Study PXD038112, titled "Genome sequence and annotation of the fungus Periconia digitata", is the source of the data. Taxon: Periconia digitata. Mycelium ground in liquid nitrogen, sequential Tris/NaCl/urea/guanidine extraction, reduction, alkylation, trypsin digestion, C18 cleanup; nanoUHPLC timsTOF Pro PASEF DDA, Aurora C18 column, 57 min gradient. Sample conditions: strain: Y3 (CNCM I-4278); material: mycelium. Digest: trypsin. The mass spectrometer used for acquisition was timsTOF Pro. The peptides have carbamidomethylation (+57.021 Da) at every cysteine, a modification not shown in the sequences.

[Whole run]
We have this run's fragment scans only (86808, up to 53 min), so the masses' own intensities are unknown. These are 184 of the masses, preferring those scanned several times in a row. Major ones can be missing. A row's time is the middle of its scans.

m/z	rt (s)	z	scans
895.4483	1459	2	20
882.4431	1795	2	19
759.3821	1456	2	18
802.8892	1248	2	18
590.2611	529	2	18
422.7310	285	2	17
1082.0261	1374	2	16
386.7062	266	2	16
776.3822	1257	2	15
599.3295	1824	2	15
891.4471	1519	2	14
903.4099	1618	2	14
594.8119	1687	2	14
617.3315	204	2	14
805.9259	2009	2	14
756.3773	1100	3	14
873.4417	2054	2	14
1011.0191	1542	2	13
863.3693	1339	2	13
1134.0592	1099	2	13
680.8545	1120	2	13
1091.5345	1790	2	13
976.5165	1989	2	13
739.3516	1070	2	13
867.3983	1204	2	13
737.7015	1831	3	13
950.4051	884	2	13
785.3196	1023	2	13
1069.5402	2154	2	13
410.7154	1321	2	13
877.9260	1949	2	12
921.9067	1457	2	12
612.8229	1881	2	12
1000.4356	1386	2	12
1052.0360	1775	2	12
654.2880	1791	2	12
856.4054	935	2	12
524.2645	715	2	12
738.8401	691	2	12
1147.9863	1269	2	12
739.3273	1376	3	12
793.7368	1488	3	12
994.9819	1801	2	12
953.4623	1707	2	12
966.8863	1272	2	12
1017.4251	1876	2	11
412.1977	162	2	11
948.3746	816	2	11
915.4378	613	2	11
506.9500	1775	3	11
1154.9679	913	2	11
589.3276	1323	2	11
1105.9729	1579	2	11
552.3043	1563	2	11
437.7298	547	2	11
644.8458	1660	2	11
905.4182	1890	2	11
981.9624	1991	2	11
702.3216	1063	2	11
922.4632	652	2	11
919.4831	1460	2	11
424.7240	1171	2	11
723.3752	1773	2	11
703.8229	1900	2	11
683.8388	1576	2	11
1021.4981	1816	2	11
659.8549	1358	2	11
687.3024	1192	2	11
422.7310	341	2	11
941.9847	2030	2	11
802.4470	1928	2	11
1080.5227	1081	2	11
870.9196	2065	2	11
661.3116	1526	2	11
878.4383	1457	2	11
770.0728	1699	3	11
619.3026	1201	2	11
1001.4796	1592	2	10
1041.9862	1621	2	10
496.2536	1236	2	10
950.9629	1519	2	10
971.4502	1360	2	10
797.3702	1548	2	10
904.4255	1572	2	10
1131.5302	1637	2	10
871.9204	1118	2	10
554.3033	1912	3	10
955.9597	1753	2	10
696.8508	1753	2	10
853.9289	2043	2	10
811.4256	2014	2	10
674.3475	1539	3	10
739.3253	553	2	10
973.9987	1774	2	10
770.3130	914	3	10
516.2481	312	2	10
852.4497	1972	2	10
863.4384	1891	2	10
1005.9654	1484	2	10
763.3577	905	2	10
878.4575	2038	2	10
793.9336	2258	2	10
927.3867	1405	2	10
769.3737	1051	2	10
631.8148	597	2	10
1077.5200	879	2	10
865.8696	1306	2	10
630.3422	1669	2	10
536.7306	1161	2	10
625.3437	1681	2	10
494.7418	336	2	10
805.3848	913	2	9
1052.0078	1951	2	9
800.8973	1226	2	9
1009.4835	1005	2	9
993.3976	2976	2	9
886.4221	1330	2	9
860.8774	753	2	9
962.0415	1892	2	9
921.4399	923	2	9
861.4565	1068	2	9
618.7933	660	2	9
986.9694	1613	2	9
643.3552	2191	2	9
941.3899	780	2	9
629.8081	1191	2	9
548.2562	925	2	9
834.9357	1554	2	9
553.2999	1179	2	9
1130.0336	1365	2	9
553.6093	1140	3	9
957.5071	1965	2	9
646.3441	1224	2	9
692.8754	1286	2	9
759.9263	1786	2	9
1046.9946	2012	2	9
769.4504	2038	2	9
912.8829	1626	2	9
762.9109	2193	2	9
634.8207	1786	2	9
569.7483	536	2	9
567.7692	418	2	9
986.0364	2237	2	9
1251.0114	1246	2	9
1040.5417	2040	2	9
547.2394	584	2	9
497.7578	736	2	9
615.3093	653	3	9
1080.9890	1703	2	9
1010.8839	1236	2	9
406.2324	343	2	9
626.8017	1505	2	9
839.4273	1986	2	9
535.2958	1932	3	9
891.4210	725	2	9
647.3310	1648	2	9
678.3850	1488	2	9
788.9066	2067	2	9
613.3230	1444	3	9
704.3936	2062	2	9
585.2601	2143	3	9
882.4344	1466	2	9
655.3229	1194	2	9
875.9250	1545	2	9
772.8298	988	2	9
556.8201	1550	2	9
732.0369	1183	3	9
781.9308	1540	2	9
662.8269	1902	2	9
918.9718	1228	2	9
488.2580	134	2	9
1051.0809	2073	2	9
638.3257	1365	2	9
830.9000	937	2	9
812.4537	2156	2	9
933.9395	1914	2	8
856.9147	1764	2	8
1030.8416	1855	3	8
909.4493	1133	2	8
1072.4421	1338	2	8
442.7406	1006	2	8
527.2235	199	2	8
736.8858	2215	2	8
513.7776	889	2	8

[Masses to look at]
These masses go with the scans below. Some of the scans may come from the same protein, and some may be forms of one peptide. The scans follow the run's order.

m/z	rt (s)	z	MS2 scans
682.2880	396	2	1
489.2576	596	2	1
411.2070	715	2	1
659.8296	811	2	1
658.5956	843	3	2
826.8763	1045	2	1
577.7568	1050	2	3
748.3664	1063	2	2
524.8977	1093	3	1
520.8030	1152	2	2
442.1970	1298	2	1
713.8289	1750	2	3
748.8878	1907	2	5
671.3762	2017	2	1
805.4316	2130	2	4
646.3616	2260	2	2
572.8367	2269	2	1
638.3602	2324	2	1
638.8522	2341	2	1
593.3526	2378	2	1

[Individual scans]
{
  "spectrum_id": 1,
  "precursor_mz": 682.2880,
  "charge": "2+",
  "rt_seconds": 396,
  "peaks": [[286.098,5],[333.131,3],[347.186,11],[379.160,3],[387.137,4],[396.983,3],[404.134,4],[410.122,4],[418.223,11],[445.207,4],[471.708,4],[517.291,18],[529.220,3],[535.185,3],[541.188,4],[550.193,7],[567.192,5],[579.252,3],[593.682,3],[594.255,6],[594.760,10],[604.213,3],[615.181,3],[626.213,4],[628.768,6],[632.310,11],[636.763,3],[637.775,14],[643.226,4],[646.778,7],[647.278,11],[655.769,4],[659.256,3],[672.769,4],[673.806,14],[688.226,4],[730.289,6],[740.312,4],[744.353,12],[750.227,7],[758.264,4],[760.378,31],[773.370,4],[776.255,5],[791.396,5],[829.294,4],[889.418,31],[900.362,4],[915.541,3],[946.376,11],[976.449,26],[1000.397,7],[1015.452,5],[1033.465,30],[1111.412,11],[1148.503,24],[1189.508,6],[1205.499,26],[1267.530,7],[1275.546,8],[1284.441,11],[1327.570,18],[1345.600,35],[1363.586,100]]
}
Peptide call: TDEEEENVIAASG
Chance of being right: 0.30
What each peak is: 418.223: y5+, 517.291: y6+, 604.213: b5+, 760.378: y8+, 829.294: b7-H2O+, 889.418: y9+, 946.376: b8+

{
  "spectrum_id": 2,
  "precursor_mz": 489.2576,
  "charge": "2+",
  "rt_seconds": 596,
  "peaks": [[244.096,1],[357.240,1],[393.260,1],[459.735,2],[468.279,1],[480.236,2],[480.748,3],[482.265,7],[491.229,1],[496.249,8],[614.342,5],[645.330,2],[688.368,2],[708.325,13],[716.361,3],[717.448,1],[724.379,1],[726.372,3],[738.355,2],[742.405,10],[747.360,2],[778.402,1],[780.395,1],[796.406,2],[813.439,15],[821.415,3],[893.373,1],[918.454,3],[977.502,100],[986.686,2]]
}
Peptide call: RLPDYASR
Chance of being right: 0.99
What each peak is: 480.748: precursor-NH3++, 482.265: b4+, 496.249: y4+, 645.330: b5+, 688.368: a6+, 708.325: y6+, 716.361: b6+, 821.415: y7+, 977.502: precursor+

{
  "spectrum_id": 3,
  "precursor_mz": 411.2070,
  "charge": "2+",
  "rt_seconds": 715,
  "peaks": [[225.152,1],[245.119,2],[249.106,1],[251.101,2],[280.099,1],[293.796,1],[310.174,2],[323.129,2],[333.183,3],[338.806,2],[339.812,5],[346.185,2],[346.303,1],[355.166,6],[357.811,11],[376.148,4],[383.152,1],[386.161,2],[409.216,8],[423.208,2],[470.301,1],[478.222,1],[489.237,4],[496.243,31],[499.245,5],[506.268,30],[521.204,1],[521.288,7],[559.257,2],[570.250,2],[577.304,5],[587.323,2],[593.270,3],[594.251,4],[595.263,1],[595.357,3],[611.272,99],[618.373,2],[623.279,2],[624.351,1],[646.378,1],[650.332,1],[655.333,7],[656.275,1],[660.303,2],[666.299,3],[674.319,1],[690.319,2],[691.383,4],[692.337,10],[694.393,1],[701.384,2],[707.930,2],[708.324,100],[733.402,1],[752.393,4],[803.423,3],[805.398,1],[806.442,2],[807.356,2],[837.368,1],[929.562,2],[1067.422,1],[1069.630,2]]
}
Compared with scan 2, the neutral mass is about 156.10 Da lighter. Shared peaks include scan 2's y4+ and y6+. Shifted by that mass: that scan's b5+ to 489.237 (b4+ here).
Peptide call: LPDYASR
Chance of being right: 0.95
What each peak is: 245.119: y2-NH3+, 333.183: y3+, 376.148: int PDY, 489.237: b4+, 496.243: y4+, 593.270: y5-H2O+, 594.251: y5-NH3+, 611.272: y5+, 690.319: y6-H2O+, 708.324: y6+

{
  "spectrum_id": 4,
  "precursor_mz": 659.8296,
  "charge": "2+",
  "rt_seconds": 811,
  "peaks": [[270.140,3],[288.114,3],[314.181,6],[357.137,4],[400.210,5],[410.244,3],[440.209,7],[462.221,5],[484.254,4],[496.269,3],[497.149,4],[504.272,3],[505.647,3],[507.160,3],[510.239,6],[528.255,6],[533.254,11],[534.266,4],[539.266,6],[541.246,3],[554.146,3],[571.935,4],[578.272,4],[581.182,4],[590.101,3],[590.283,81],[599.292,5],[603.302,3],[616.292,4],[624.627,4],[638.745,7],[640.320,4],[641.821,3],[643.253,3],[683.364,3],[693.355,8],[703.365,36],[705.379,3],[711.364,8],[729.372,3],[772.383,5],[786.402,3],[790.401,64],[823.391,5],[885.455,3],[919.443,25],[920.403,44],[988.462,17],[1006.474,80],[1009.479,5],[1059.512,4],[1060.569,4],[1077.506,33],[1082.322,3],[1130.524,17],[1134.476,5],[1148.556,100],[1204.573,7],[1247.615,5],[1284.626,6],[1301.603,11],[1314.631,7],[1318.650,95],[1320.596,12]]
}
Peptide call: AVAASESLGAETGR
Chance of being right: 0.99
What each peak is: 400.210: b5+, 462.221: y4+, 539.266: y11++, 590.283: y6+, 616.292: b7+, 703.365: y7+, 711.364: b8-H2O+, 729.372: b8+, 772.383: y8-H2O+, 786.402: b9+, 790.401: y8+, 919.443: y9+, 988.462: y10-H2O+, 1006.474: y10+, 1059.512: y11-H2O+, 1077.506: y11+, 1130.524: y12-H2O+, 1148.556: y12+, 1247.615: y13+, 1318.650: precursor+

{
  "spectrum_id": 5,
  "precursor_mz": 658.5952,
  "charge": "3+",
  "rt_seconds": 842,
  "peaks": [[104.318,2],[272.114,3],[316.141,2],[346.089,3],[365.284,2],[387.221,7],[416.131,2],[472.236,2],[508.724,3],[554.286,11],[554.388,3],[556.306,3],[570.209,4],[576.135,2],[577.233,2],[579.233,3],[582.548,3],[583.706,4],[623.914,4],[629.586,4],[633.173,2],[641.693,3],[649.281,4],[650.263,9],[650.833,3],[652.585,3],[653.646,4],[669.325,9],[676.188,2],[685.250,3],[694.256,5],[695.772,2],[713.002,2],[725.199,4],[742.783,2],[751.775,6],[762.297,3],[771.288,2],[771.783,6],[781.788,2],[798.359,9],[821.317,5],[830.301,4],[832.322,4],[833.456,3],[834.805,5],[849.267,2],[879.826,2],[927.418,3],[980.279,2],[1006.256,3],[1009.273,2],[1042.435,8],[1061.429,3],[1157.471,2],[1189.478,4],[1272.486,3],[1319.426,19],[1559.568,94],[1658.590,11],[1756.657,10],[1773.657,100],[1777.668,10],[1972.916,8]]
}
Peptide call: SIDVGDDDDDEEDGGHVGK
Chance of being right: 0.99
What each peak is: 472.236: b5+, 579.233: y11++, 629.586: y18+++, 652.585: precursor-H2O+++, 669.325: y7+, 685.250: y13-H2O++, 694.256: y13++, 751.775: y14++, 771.288: y15-H2O++, 771.783: y15-NH3++, 798.359: y8+, 821.317: y16-NH3++, 927.418: y9+, 1042.435: y10+, 1157.471: y11+, 1272.486: y12+, 1559.568: y15+, 1773.657: y17+

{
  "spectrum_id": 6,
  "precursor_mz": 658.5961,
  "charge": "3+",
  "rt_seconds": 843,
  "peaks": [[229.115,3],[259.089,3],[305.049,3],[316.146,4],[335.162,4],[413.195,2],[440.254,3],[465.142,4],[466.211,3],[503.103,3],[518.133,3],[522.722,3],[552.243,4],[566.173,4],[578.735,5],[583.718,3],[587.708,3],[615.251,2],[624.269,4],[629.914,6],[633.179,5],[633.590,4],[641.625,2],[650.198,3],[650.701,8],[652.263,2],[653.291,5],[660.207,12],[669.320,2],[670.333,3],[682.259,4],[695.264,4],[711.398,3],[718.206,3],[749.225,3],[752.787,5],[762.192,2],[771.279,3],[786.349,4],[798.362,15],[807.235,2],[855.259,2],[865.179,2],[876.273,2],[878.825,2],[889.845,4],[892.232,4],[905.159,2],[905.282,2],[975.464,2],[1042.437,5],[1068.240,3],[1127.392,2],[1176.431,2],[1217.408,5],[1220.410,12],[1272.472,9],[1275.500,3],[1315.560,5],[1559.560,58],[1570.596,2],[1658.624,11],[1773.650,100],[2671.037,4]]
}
The same precursor as scan 5 and at about the same time. The peaks in common include that scan's y7+, y8+, y10+, y12+, y15+ and y17+.
Peptide call: SIDVGDDDDDEEDGGHVGK
Chance of being right: 0.90
What each peak is: 229.115: int ID, 259.089: int EE, 316.146: b3+, 335.162: y7++, 440.254: y4+, 669.320: y7+, 771.279: y15-H2O++, 798.362: y8+, 878.825: y17-NH3++, 1042.437: y10+, 1176.431: b11+, 1272.472: y12+, 1559.560: y15+, 1658.624: y16+, 1773.650: y17+

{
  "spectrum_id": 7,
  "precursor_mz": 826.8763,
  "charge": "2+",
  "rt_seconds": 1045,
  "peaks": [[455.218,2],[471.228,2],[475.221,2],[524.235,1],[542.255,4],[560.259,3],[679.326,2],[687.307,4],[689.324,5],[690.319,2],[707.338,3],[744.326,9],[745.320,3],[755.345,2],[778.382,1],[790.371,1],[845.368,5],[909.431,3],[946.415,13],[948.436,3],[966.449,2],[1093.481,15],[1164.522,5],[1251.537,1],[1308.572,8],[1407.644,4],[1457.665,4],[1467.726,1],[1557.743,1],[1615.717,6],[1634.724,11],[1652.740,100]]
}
Peptide call: SGTVGSAFTTGPDGGGER
Chance of being right: 0.99
What each peak is: 471.228: b6-H2O+, 475.221: y5+, 542.255: b7-H2O+, 560.259: b7+, 687.307: y7+, 689.324: b8-H2O+, 707.338: b8+, 744.326: y8+, 790.371: b9-H2O+, 845.368: y9+, 909.431: b10+, 946.415: y10+, 948.436: b11-H2O+, 966.449: b11+, 1093.481: y11+, 1164.522: y12+, 1251.537: y13+, 1308.572: y14+, 1407.644: y15+, 1652.740: precursor+

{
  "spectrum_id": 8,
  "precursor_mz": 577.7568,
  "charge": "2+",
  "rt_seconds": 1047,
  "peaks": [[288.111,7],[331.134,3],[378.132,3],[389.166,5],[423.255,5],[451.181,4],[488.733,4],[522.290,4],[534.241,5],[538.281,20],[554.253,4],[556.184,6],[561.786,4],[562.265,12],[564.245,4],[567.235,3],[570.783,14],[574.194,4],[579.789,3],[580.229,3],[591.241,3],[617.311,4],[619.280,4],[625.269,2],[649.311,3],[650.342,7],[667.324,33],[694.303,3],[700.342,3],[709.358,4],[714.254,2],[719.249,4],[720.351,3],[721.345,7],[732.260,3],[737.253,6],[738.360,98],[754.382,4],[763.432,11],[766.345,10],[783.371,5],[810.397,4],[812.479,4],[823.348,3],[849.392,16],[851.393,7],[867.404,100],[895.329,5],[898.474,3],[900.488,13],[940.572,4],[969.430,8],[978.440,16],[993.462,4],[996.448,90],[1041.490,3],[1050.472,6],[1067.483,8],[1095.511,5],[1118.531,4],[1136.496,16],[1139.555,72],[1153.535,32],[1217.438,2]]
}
Peptide call: SAEEAEDYLK
Chance of being right: 0.99
What each peak is: 288.111: b3+, 423.255: y3+, 534.241: y9++, 538.281: y4+, 649.311: y5-H2O+, 667.324: y5+, 714.254: b7-H2O+, 720.351: y6-H2O+, 721.345: y6-NH3+, 732.260: b7+, 738.360: y6+, 849.392: y7-H2O+, 867.404: y7+, 895.329: b8+, 978.440: y8-H2O+, 996.448: y8+, 1050.472: y9-NH3+, 1067.483: y9+

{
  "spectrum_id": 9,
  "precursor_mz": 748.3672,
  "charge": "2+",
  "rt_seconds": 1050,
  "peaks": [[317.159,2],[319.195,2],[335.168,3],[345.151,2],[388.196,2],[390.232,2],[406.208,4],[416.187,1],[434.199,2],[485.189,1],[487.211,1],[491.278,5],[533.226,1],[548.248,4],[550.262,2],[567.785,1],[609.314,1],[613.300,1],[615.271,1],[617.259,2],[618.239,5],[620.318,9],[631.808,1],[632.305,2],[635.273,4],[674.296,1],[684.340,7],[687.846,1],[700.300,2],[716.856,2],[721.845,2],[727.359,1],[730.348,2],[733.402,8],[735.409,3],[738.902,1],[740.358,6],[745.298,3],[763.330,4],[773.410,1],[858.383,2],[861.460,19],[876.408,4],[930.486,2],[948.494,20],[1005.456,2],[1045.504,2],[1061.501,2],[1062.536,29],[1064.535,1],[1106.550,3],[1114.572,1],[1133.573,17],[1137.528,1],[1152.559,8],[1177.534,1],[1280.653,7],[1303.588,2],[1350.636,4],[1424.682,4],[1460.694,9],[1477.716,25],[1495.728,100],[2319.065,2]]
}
Peptide call: AGSFANSQLETAATK
Chance of being right: 0.99
What each peak is: 319.195: y3+, 345.151: b4-H2O+, 390.232: y4+, 406.208: a5+, 416.187: b5-H2O+, 434.199: b5+, 491.278: y5+, 548.248: b6+, 617.259: b7-H2O+, 618.239: b7-NH3+, 620.318: y6+, 631.808: y12-H2O++, 632.305: y12-NH3++, 635.273: b7+, 684.340: y13++, 733.402: y7+, 763.330: b8+, 861.460: y8+, 876.408: b9+, 930.486: y9-H2O+, 948.494: y9+, 1005.456: b10+, 1045.504: y10-NH3+, 1062.536: y10+, 1133.573: y11+, 1177.534: b12+, 1280.653: y12+, 1350.636: y13-NH3+, 1424.682: y14+, 1495.728: precursor+

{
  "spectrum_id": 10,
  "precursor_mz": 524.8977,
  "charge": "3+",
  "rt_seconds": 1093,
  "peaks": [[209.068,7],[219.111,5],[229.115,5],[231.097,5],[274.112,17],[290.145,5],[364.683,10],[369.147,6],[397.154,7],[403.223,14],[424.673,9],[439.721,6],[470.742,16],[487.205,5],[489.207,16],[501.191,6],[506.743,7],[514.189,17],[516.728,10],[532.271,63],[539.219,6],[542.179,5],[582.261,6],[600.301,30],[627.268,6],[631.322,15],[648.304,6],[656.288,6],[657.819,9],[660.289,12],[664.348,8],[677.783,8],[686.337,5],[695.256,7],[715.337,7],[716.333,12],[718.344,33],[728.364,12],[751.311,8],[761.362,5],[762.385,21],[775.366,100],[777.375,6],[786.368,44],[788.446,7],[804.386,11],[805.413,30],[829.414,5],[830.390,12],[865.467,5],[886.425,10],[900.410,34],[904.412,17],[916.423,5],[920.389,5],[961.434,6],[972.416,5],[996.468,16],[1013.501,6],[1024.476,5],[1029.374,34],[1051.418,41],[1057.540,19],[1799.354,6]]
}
Peptide call: EEDWLNADASSAHK
Chance of being right: 0.90
What each peak is: 231.097: a2+, 542.179: b4-H2O+, 600.301: y6+, 657.819: y12++, 715.337: y7+, 786.368: y8+, 900.410: y9+, 996.468: y10-NH3+, 1013.501: y10+

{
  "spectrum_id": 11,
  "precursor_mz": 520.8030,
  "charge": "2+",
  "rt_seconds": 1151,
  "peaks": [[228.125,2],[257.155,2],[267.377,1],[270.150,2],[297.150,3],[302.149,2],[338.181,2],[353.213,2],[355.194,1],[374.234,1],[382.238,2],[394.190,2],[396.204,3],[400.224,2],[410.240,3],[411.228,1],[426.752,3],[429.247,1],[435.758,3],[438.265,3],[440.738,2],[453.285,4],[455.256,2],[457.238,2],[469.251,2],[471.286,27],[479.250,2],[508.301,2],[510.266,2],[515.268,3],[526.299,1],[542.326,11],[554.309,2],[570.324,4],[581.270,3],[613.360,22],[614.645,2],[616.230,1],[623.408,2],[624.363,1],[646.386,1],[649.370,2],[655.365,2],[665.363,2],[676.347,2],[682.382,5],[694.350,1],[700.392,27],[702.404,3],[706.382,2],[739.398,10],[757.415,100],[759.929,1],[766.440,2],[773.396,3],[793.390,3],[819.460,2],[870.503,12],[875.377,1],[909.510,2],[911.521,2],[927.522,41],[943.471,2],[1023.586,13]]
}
Peptide call: LGLGSAAPVAGK
Chance of being right: 0.99
What each peak is: 374.234: y4+, 410.240: b5-H2O+, 426.752: y10-H2O++, 435.758: y10++, 455.256: y11-H2O++, 471.286: y5+, 542.326: y6+, 570.324: b7+, 613.360: y7+, 649.370: b8-H2O+, 682.382: y8-H2O+, 700.392: y8+, 739.398: y9-H2O+, 757.415: y9+, 766.440: b9+, 819.460: b10-H2O+, 870.503: y10+, 909.510: y11-H2O+, 927.522: y11+

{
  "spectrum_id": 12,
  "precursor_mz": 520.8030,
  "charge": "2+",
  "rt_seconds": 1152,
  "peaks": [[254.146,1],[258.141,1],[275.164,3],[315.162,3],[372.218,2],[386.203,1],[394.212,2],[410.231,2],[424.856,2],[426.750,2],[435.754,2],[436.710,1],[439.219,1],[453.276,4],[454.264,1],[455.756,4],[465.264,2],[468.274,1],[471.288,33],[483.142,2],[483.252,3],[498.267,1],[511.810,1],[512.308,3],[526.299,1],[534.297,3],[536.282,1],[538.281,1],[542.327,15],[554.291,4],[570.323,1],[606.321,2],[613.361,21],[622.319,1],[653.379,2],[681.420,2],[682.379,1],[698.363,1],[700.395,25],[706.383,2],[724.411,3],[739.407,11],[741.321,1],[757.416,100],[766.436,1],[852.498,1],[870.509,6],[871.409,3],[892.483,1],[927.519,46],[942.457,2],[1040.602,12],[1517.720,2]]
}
The same precursor as scan 11 and at about the same time. The peaks in common include scan 11's y5+, y6+, y7+, y8+, y9+, y10+, y10++ and y11+.
Peptide call: LGLGSAAPVAGK
Chance of being right: 0.99
What each peak is: 258.141: y3-NH3+, 315.162: int GLGS, 410.231: b5-H2O+, 426.750: y10-H2O++, 435.754: y10++, 454.264: y5-NH3+, 455.756: y11-NH3++, 471.288: y5+, 542.327: y6+, 570.323: b7+, 613.361: y7+, 682.379: y8-H2O+, 700.395: y8+, 739.407: y9-H2O+, 757.416: y9+, 766.436: b9+, 852.498: y10-H2O+, 870.509: y10+, 927.519: y11+, 1040.602: precursor+

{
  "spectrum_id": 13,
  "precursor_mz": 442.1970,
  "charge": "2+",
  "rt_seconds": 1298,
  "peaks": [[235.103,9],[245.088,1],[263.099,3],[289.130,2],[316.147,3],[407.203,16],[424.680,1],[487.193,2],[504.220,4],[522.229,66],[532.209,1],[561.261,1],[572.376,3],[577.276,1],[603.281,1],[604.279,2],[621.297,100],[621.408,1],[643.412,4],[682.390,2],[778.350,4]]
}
Peptide call: DFVDTMR
Chance of being right: 0.99
What each peak is: 245.088: b2-H2O+, 263.099: b2+, 289.130: y2-NH3+, 407.203: y3+, 504.220: y4-H2O+, 522.229: y4+, 603.281: y5-H2O+, 604.279: y5-NH3+, 621.297: y5+

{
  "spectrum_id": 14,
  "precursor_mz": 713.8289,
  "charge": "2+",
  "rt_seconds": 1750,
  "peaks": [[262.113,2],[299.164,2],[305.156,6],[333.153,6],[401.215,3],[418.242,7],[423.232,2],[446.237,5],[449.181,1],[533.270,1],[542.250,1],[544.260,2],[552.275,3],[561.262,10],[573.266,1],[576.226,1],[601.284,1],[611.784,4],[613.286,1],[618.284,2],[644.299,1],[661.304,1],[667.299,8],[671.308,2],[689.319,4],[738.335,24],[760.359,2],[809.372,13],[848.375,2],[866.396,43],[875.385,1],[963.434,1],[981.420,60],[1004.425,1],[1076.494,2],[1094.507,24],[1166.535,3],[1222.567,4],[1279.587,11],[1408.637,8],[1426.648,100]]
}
Peptide call: FGGALDGAADEFTR
Chance of being right: 0.99
What each peak is: 305.156: a4+, 333.153: b4+, 418.242: a5+, 423.232: y3+, 446.237: b5+, 533.270: a6+, 552.275: y4+, 561.262: b6+, 611.784: y12++, 618.284: b7+, 667.299: y5+, 671.308: b8-H2O+, 689.319: b8+, 738.335: y6+, 760.359: b9+, 809.372: y7+, 848.375: y8-H2O+, 866.396: y8+, 875.385: b10+, 981.420: y9+, 1004.425: b11+, 1076.494: y10-H2O+, 1094.507: y10+, 1222.567: y12+, 1279.587: y13+, 1426.648: precursor+

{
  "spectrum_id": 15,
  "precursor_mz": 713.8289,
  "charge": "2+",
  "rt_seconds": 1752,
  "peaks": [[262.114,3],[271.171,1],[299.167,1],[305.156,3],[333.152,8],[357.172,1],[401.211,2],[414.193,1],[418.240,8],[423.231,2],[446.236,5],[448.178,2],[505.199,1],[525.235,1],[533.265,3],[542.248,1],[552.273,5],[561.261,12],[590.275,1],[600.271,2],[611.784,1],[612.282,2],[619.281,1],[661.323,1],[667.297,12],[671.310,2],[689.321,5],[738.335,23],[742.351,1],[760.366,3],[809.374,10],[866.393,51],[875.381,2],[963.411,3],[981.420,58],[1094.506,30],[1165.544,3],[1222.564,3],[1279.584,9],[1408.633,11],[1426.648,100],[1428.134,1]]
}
Same precursor as scan 14 and at about the same time. Shared peaks include that scan's y6+, y7+, y8+, y9+, y10+, y12+, y12++ and y13+.
Peptide call: FGGALDGAADEFTR
Chance of being right: 0.99
What each peak is: 262.114: b3+, 299.167: int GGAL, 305.156: a4+, 333.152: b4+, 357.172: int GALD, 418.240: a5+, 423.231: y3+, 446.236: b5+, 533.265: a6+, 552.273: y4+, 561.261: b6+, 600.271: b7-H2O+, 611.784: y12++, 661.323: a8+, 667.297: y5+, 671.310: b8-H2O+, 689.321: b8+, 738.335: y6+, 742.351: b9-H2O+, 760.366: b9+, 809.374: y7+, 866.393: y8+, 875.381: b10+, 963.411: y9-H2O+, 981.420: y9+, 1094.506: y10+, 1165.544: y11+, 1222.564: y12+, 1279.584: y13+, 1426.648: precursor+

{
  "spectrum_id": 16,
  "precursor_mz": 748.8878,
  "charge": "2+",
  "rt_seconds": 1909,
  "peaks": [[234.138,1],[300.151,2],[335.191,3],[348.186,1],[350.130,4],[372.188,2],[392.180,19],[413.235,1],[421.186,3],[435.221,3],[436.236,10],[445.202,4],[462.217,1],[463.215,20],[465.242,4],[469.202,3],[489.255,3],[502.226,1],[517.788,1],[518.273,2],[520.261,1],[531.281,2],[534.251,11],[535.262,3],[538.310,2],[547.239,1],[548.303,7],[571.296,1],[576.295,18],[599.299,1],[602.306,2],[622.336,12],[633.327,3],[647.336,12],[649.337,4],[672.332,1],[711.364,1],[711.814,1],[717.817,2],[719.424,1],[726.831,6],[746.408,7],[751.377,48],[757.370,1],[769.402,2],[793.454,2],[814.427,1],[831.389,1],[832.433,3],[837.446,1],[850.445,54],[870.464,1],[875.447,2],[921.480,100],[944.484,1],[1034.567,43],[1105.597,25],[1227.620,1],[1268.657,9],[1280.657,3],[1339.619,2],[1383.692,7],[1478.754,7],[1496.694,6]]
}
Peptide call: LDYALAVESVTTSK
Chance of being right: 0.99
What each peak is: 300.151: int AVE, 335.191: y3+, 350.130: int DYA, 392.180: b3+, 413.235: int LAVE, 435.221: a4+, 436.236: y4+, 445.202: b4-H2O+, 463.215: b4+, 517.788: y10++, 518.273: y5-NH3+, 548.303: a5+, 576.295: b5+, 622.336: y6+, 647.336: b6+, 746.408: b7+, 751.377: y7+, 832.433: y8-H2O+, 850.445: y8+, 875.447: b8+, 921.480: y9+, 1034.567: y10+, 1105.597: y11+, 1268.657: y12+, 1383.692: y13+

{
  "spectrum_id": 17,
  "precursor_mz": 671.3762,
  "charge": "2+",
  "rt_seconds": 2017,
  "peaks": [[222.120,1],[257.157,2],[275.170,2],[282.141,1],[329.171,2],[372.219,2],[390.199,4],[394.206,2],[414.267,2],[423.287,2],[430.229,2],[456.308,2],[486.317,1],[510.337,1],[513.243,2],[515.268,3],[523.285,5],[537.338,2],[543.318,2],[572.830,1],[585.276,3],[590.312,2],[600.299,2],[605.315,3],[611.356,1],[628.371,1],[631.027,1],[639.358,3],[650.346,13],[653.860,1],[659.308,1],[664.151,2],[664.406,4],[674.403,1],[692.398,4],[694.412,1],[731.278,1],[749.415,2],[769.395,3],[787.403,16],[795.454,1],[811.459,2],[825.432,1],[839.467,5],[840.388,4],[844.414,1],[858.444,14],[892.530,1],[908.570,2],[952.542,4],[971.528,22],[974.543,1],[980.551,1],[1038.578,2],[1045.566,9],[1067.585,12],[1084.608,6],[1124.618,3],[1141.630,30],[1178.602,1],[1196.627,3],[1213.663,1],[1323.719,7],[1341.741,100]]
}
Peptide call: SIGLIAHFLDQK
Chance of being right: 0.99
What each peak is: 257.157: y2-H2O+, 275.170: y2+, 390.199: y3+, 394.206: y6++, 513.243: int HFLD, 537.338: b6-H2O+, 650.346: y5+, 664.406: a7+, 674.403: b7-H2O+, 692.398: b7+, 769.395: y6-H2O+, 787.403: y6+, 839.467: b8+, 858.444: y7+, 952.542: b9+, 971.528: y8+, 1067.585: b10+, 1084.608: y9+, 1124.618: y10-NH3+, 1141.630: y10+, 1178.602: b11-NH3+, 1341.741: precursor+

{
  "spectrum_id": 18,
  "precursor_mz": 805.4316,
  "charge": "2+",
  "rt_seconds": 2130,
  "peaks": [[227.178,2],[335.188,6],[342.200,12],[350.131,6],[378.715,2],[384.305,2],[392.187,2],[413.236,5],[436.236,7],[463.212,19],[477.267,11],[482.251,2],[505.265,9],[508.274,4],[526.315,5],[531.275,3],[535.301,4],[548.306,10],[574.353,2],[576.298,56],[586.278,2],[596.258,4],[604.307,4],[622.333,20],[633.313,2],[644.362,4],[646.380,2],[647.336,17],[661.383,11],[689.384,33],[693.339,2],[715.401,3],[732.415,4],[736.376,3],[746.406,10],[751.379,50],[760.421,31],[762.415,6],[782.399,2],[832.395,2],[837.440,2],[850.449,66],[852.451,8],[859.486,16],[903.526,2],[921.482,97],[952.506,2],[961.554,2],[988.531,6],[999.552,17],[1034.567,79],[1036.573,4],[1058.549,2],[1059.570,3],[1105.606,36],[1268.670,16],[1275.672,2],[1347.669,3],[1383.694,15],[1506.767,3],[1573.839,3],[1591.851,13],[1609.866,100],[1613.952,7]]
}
Relative to scan 16, this peptide measures about 113.09 Da heavier. Recurring here: that scan's y6+, y7+, y8+, y9+, y10+, y11+, y12+ and y13+. Moved by the same mass: that scan's b3+ to 505.265 (b4+ here), b4+ to 576.298 (b5+ here), b5+ to 689.384 (b6+ here), b6+ to 760.421 (b7+ here), b7+ to 859.486 (b8+ here).
Peptide call: LLDYALAVESVTTSK
Chance of being right: 0.99
What each peak is: 227.178: b2+, 335.188: y3+, 342.200: b3+, 350.131: int DYA, 413.236: int LAVE, 436.236: y4+, 477.267: a4+, 505.265: b4+, 535.301: y5+, 548.306: a5+, 576.298: b5+, 622.333: y6+, 689.384: b6+, 751.379: y7+, 760.421: b7+, 850.449: y8+, 859.486: b8+, 921.482: y9+, 988.531: b9+, 1034.567: y10+, 1105.606: y11+, 1268.670: y12+, 1275.672: b12+, 1383.694: y13+, 1609.866: precursor+

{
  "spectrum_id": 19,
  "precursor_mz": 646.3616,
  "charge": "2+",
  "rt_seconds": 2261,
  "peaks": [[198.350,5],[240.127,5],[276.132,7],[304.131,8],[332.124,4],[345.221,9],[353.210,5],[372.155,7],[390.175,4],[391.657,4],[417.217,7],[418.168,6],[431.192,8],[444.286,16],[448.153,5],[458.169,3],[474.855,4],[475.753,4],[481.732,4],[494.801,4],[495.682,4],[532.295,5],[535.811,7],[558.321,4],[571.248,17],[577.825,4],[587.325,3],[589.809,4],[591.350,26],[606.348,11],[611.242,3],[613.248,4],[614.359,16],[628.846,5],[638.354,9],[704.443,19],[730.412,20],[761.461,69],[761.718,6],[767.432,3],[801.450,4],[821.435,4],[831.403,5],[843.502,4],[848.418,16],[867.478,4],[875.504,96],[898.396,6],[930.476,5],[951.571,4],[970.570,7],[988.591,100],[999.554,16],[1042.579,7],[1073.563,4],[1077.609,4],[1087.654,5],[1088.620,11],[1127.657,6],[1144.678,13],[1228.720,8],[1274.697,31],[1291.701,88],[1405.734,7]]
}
Peptide call: M[+15.9949]GVLNGLFVLGR
Chance of being right: 0.99
What each peak is: 276.132: a3+, 304.131: b3+, 345.221: y3+, 417.217: b4+, 444.286: y4+, 494.801: y9++, 535.811: y10-NH3++, 571.248: b6-NH3+, 591.350: y5+, 614.359: precursor-CH4SO++, 704.443: y6+, 761.461: y7+, 831.403: b8-NH3+, 848.418: b8+, 875.504: y8+, 930.476: b9-NH3+, 988.591: y9+, 1042.579: b10-H2O+, 1087.654: y10+, 1127.657: y11-NH3+, 1144.678: y11+

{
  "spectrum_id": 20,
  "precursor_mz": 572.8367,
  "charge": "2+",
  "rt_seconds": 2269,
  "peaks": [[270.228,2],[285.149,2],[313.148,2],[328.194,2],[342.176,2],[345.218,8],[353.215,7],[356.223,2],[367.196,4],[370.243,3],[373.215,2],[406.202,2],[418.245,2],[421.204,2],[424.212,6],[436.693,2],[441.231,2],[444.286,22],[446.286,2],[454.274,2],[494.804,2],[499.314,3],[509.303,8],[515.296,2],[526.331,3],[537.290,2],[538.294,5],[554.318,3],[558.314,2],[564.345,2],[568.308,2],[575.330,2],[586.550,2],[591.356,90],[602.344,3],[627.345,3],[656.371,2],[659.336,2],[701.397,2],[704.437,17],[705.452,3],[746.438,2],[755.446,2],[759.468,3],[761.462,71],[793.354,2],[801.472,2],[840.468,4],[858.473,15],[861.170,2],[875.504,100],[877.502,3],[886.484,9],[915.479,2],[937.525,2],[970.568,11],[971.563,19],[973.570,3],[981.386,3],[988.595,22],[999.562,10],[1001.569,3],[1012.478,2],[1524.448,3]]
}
Relative to scan 19, the neutral mass is about 147.05 Da lighter. The peaks in common include scan 19's y3+, y4+, y5+, y6+, y7+, y8+, y9+ and y9++.
Peptide call: GVLNGLFVLGR
Chance of being right: 0.99
What each peak is: 328.194: y3-NH3+, 345.218: y3+, 367.196: b4-NH3+, 424.212: b5-NH3+, 444.286: y4+, 494.804: y9++, 526.331: a6+, 537.290: b6-NH3+, 554.318: b6+, 591.356: y5+, 701.397: b7+, 704.437: y6+, 761.462: y7+, 858.473: y8-NH3+, 875.504: y8+, 970.568: b10+, 971.563: y9-NH3+, 988.595: y9+

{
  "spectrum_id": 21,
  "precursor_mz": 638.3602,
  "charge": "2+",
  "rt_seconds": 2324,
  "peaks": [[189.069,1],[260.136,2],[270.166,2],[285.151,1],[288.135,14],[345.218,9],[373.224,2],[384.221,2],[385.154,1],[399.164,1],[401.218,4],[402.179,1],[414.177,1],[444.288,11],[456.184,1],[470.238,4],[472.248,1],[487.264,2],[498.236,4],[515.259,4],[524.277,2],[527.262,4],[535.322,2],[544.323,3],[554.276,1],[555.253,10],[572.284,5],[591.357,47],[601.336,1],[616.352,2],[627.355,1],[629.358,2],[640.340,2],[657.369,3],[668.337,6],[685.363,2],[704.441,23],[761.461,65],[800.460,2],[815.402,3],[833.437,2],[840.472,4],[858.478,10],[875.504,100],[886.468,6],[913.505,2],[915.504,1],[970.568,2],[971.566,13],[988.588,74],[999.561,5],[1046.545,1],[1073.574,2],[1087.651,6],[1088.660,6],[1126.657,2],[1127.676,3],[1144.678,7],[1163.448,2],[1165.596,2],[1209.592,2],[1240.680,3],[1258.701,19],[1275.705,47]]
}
Against scan 19, the neutral mass is about 16.00 Da lighter. Shared peaks include scan 19's y4+, y5+, y6+, y7+, y8+, y9+, y10+ and y11+. Moved by the same mass: that scan's b3+ to 288.135, b4+ to 401.218.
Peptide call: MGVLNGLFVLGR
Chance of being right: 0.99
What each peak is: 189.069: b2+, 260.136: a3+, 285.151: int LNG, 288.135: b3+, 345.218: y3+, 373.224: a4+, 384.221: int GVLN, 401.218: b4+, 444.288: y4+, 487.264: a5+, 498.236: b5-NH3+, 515.259: b5+, 544.323: y10++, 554.276: b6-H2O+, 555.253: b6-NH3+, 572.284: b6+, 591.357: y5+, 629.358: precursor-H2O++, 657.369: a7+, 668.337: b7-NH3+, 685.363: b7+, 704.441: y6+, 761.461: y7+, 815.402: b8-NH3+, 858.478: y8-NH3+, 875.504: y8+, 913.505: b9-H2O+, 971.566: y9-NH3+, 988.588: y9+, 1087.651: y10+, 1088.660: y10+ 13C, 1144.678: y11+

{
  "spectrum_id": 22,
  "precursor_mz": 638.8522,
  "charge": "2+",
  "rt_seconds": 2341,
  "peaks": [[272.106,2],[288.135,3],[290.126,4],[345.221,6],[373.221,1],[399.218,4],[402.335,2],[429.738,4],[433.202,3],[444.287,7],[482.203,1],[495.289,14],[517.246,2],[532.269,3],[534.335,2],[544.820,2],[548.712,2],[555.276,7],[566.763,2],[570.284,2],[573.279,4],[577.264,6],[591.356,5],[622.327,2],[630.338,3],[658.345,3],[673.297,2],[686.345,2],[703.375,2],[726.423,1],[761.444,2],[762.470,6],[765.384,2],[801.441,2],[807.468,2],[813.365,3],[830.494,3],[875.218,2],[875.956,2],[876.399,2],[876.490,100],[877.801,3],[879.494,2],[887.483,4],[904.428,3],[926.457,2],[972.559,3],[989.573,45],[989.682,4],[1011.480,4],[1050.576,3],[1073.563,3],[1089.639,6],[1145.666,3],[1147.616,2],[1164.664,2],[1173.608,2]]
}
Relative to scan 21, the neutral mass is about 0.98 Da heavier. Recurring here: scan 21's b3+, y3+, y4+ and y5+. Moved by the same mass, divided by the ion's charge: scan 21's b6+ to 573.279, b7+ to 686.345, y8+ to 876.490, y9+ to 989.573, y10++ to 544.820.
Peptide call: MGVLN[+0.9840]GLFVLGR
Chance of being right: 0.95
What each peak is: 288.135: b3+, 345.221: y3+, 399.218: int LN[+0.9840]GL, 433.202: int N[+0.9840]GLF, 444.287: y4+, 495.289: y9++, 544.820: y10++, 573.279: b6+, 591.356: y5+, 630.338: precursor-NH3++, 686.345: b7+, 876.490: y8+, 972.559: y9-NH3+, 989.573: y9+, 1145.666: y11+

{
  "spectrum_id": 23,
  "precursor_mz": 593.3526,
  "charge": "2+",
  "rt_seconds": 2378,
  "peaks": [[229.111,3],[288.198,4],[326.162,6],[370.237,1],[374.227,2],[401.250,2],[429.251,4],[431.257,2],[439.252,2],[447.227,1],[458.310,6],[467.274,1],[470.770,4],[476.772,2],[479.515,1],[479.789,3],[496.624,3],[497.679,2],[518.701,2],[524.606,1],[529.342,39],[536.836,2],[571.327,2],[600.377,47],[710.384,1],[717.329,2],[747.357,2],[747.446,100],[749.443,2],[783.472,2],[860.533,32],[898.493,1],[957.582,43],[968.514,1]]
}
Peptide call: DLPLFAAAVLR
Chance of being right: 0.99
What each peak is: 288.198: y2+, 370.237: y3-NH3+, 374.227: y7++, 439.252: b4+, 458.310: y4+, 529.342: y5+, 600.377: y6+, 710.384: b7-H2O+, 747.446: y7+, 860.533: y8+, 898.493: b9+, 957.582: y9+

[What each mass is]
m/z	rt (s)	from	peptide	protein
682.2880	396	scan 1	TDEEEENVIAASG (only a guess)	Protein efr3 (A0A9W4U780), if the peptide is right
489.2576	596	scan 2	RLPDYASR	ATP citrate synthase (A0A9W4XD58)
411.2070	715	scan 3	LPDYASR	ATP citrate synthase (A0A9W4XD58)
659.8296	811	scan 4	AVAASESLGAETGR	Protein efr3 (A0A9W4U780)
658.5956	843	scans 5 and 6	SIDVGDDDDDEEDGGHVGK	Protein efr3 (A0A9W4U780)
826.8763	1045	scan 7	SGTVGSAFTTGPDGGGER	Protein efr3 (A0A9W4U780)
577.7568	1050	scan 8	SAEEAEDYLK	ATP citrate synthase (A0A9W4XD58)
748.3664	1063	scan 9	AGSFANSQLETAATK	ATP citrate synthase (A0A9W4XD58)
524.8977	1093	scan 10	EEDWLNADASSAHK	Transport protein particle component (A0A9W4UEI3)
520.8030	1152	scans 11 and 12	LGLGSAAPVAGK	Protein efr3 (A0A9W4U780)
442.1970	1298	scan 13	DFVDTMR	ATP citrate synthase (A0A9W4XD58)
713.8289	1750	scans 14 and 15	FGGALDGAADEFTR	ATP citrate synthase (A0A9W4XD58)
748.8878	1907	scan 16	LDYALAVESVTTSK	ATP citrate synthase (A0A9W4XD58)
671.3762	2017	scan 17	SIGLIAHFLDQK	ATP citrate synthase (A0A9W4XD58)
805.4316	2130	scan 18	LLDYALAVESVTTSK	ATP citrate synthase (A0A9W4XD58)
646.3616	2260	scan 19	M[+15.9949]GVLNGLFVLGR	ATP citrate synthase (A0A9W4XD58)
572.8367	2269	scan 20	GVLNGLFVLGR	ATP citrate synthase (A0A9W4XD58)
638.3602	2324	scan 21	MGVLNGLFVLGR	ATP citrate synthase (A0A9W4XD58)
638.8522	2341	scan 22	MGVLN[+0.9840]GLFVLGR	ATP citrate synthase (A0A9W4XD58)
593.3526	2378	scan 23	DLPLFAAAVLR	Protein efr3 (A0A9W4U780)

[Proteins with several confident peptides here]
- Scans 2, 3, 8, 9, 13, 14, 15, 16, 17, 18, 19, 20, 21 and 22: 11 peptides of ATP citrate synthase (PDIGIT_LOCUS504, A0A9W4XD58). These scans cover residues 313-327, 433-440, 487-500, 510-516, 555-569 and 596-629 of its 666 residues.
- Scans 4, 5, 6, 7, 11, 12 and 23: 5 peptides of Protein efr3 (PDIGIT_LOCUS4063, A0A9W4U780). These scans cover residues 91-101, 189-202, 1134-1163 and 1181-1199 of its 1206 residues. Scan 1 may belong here too.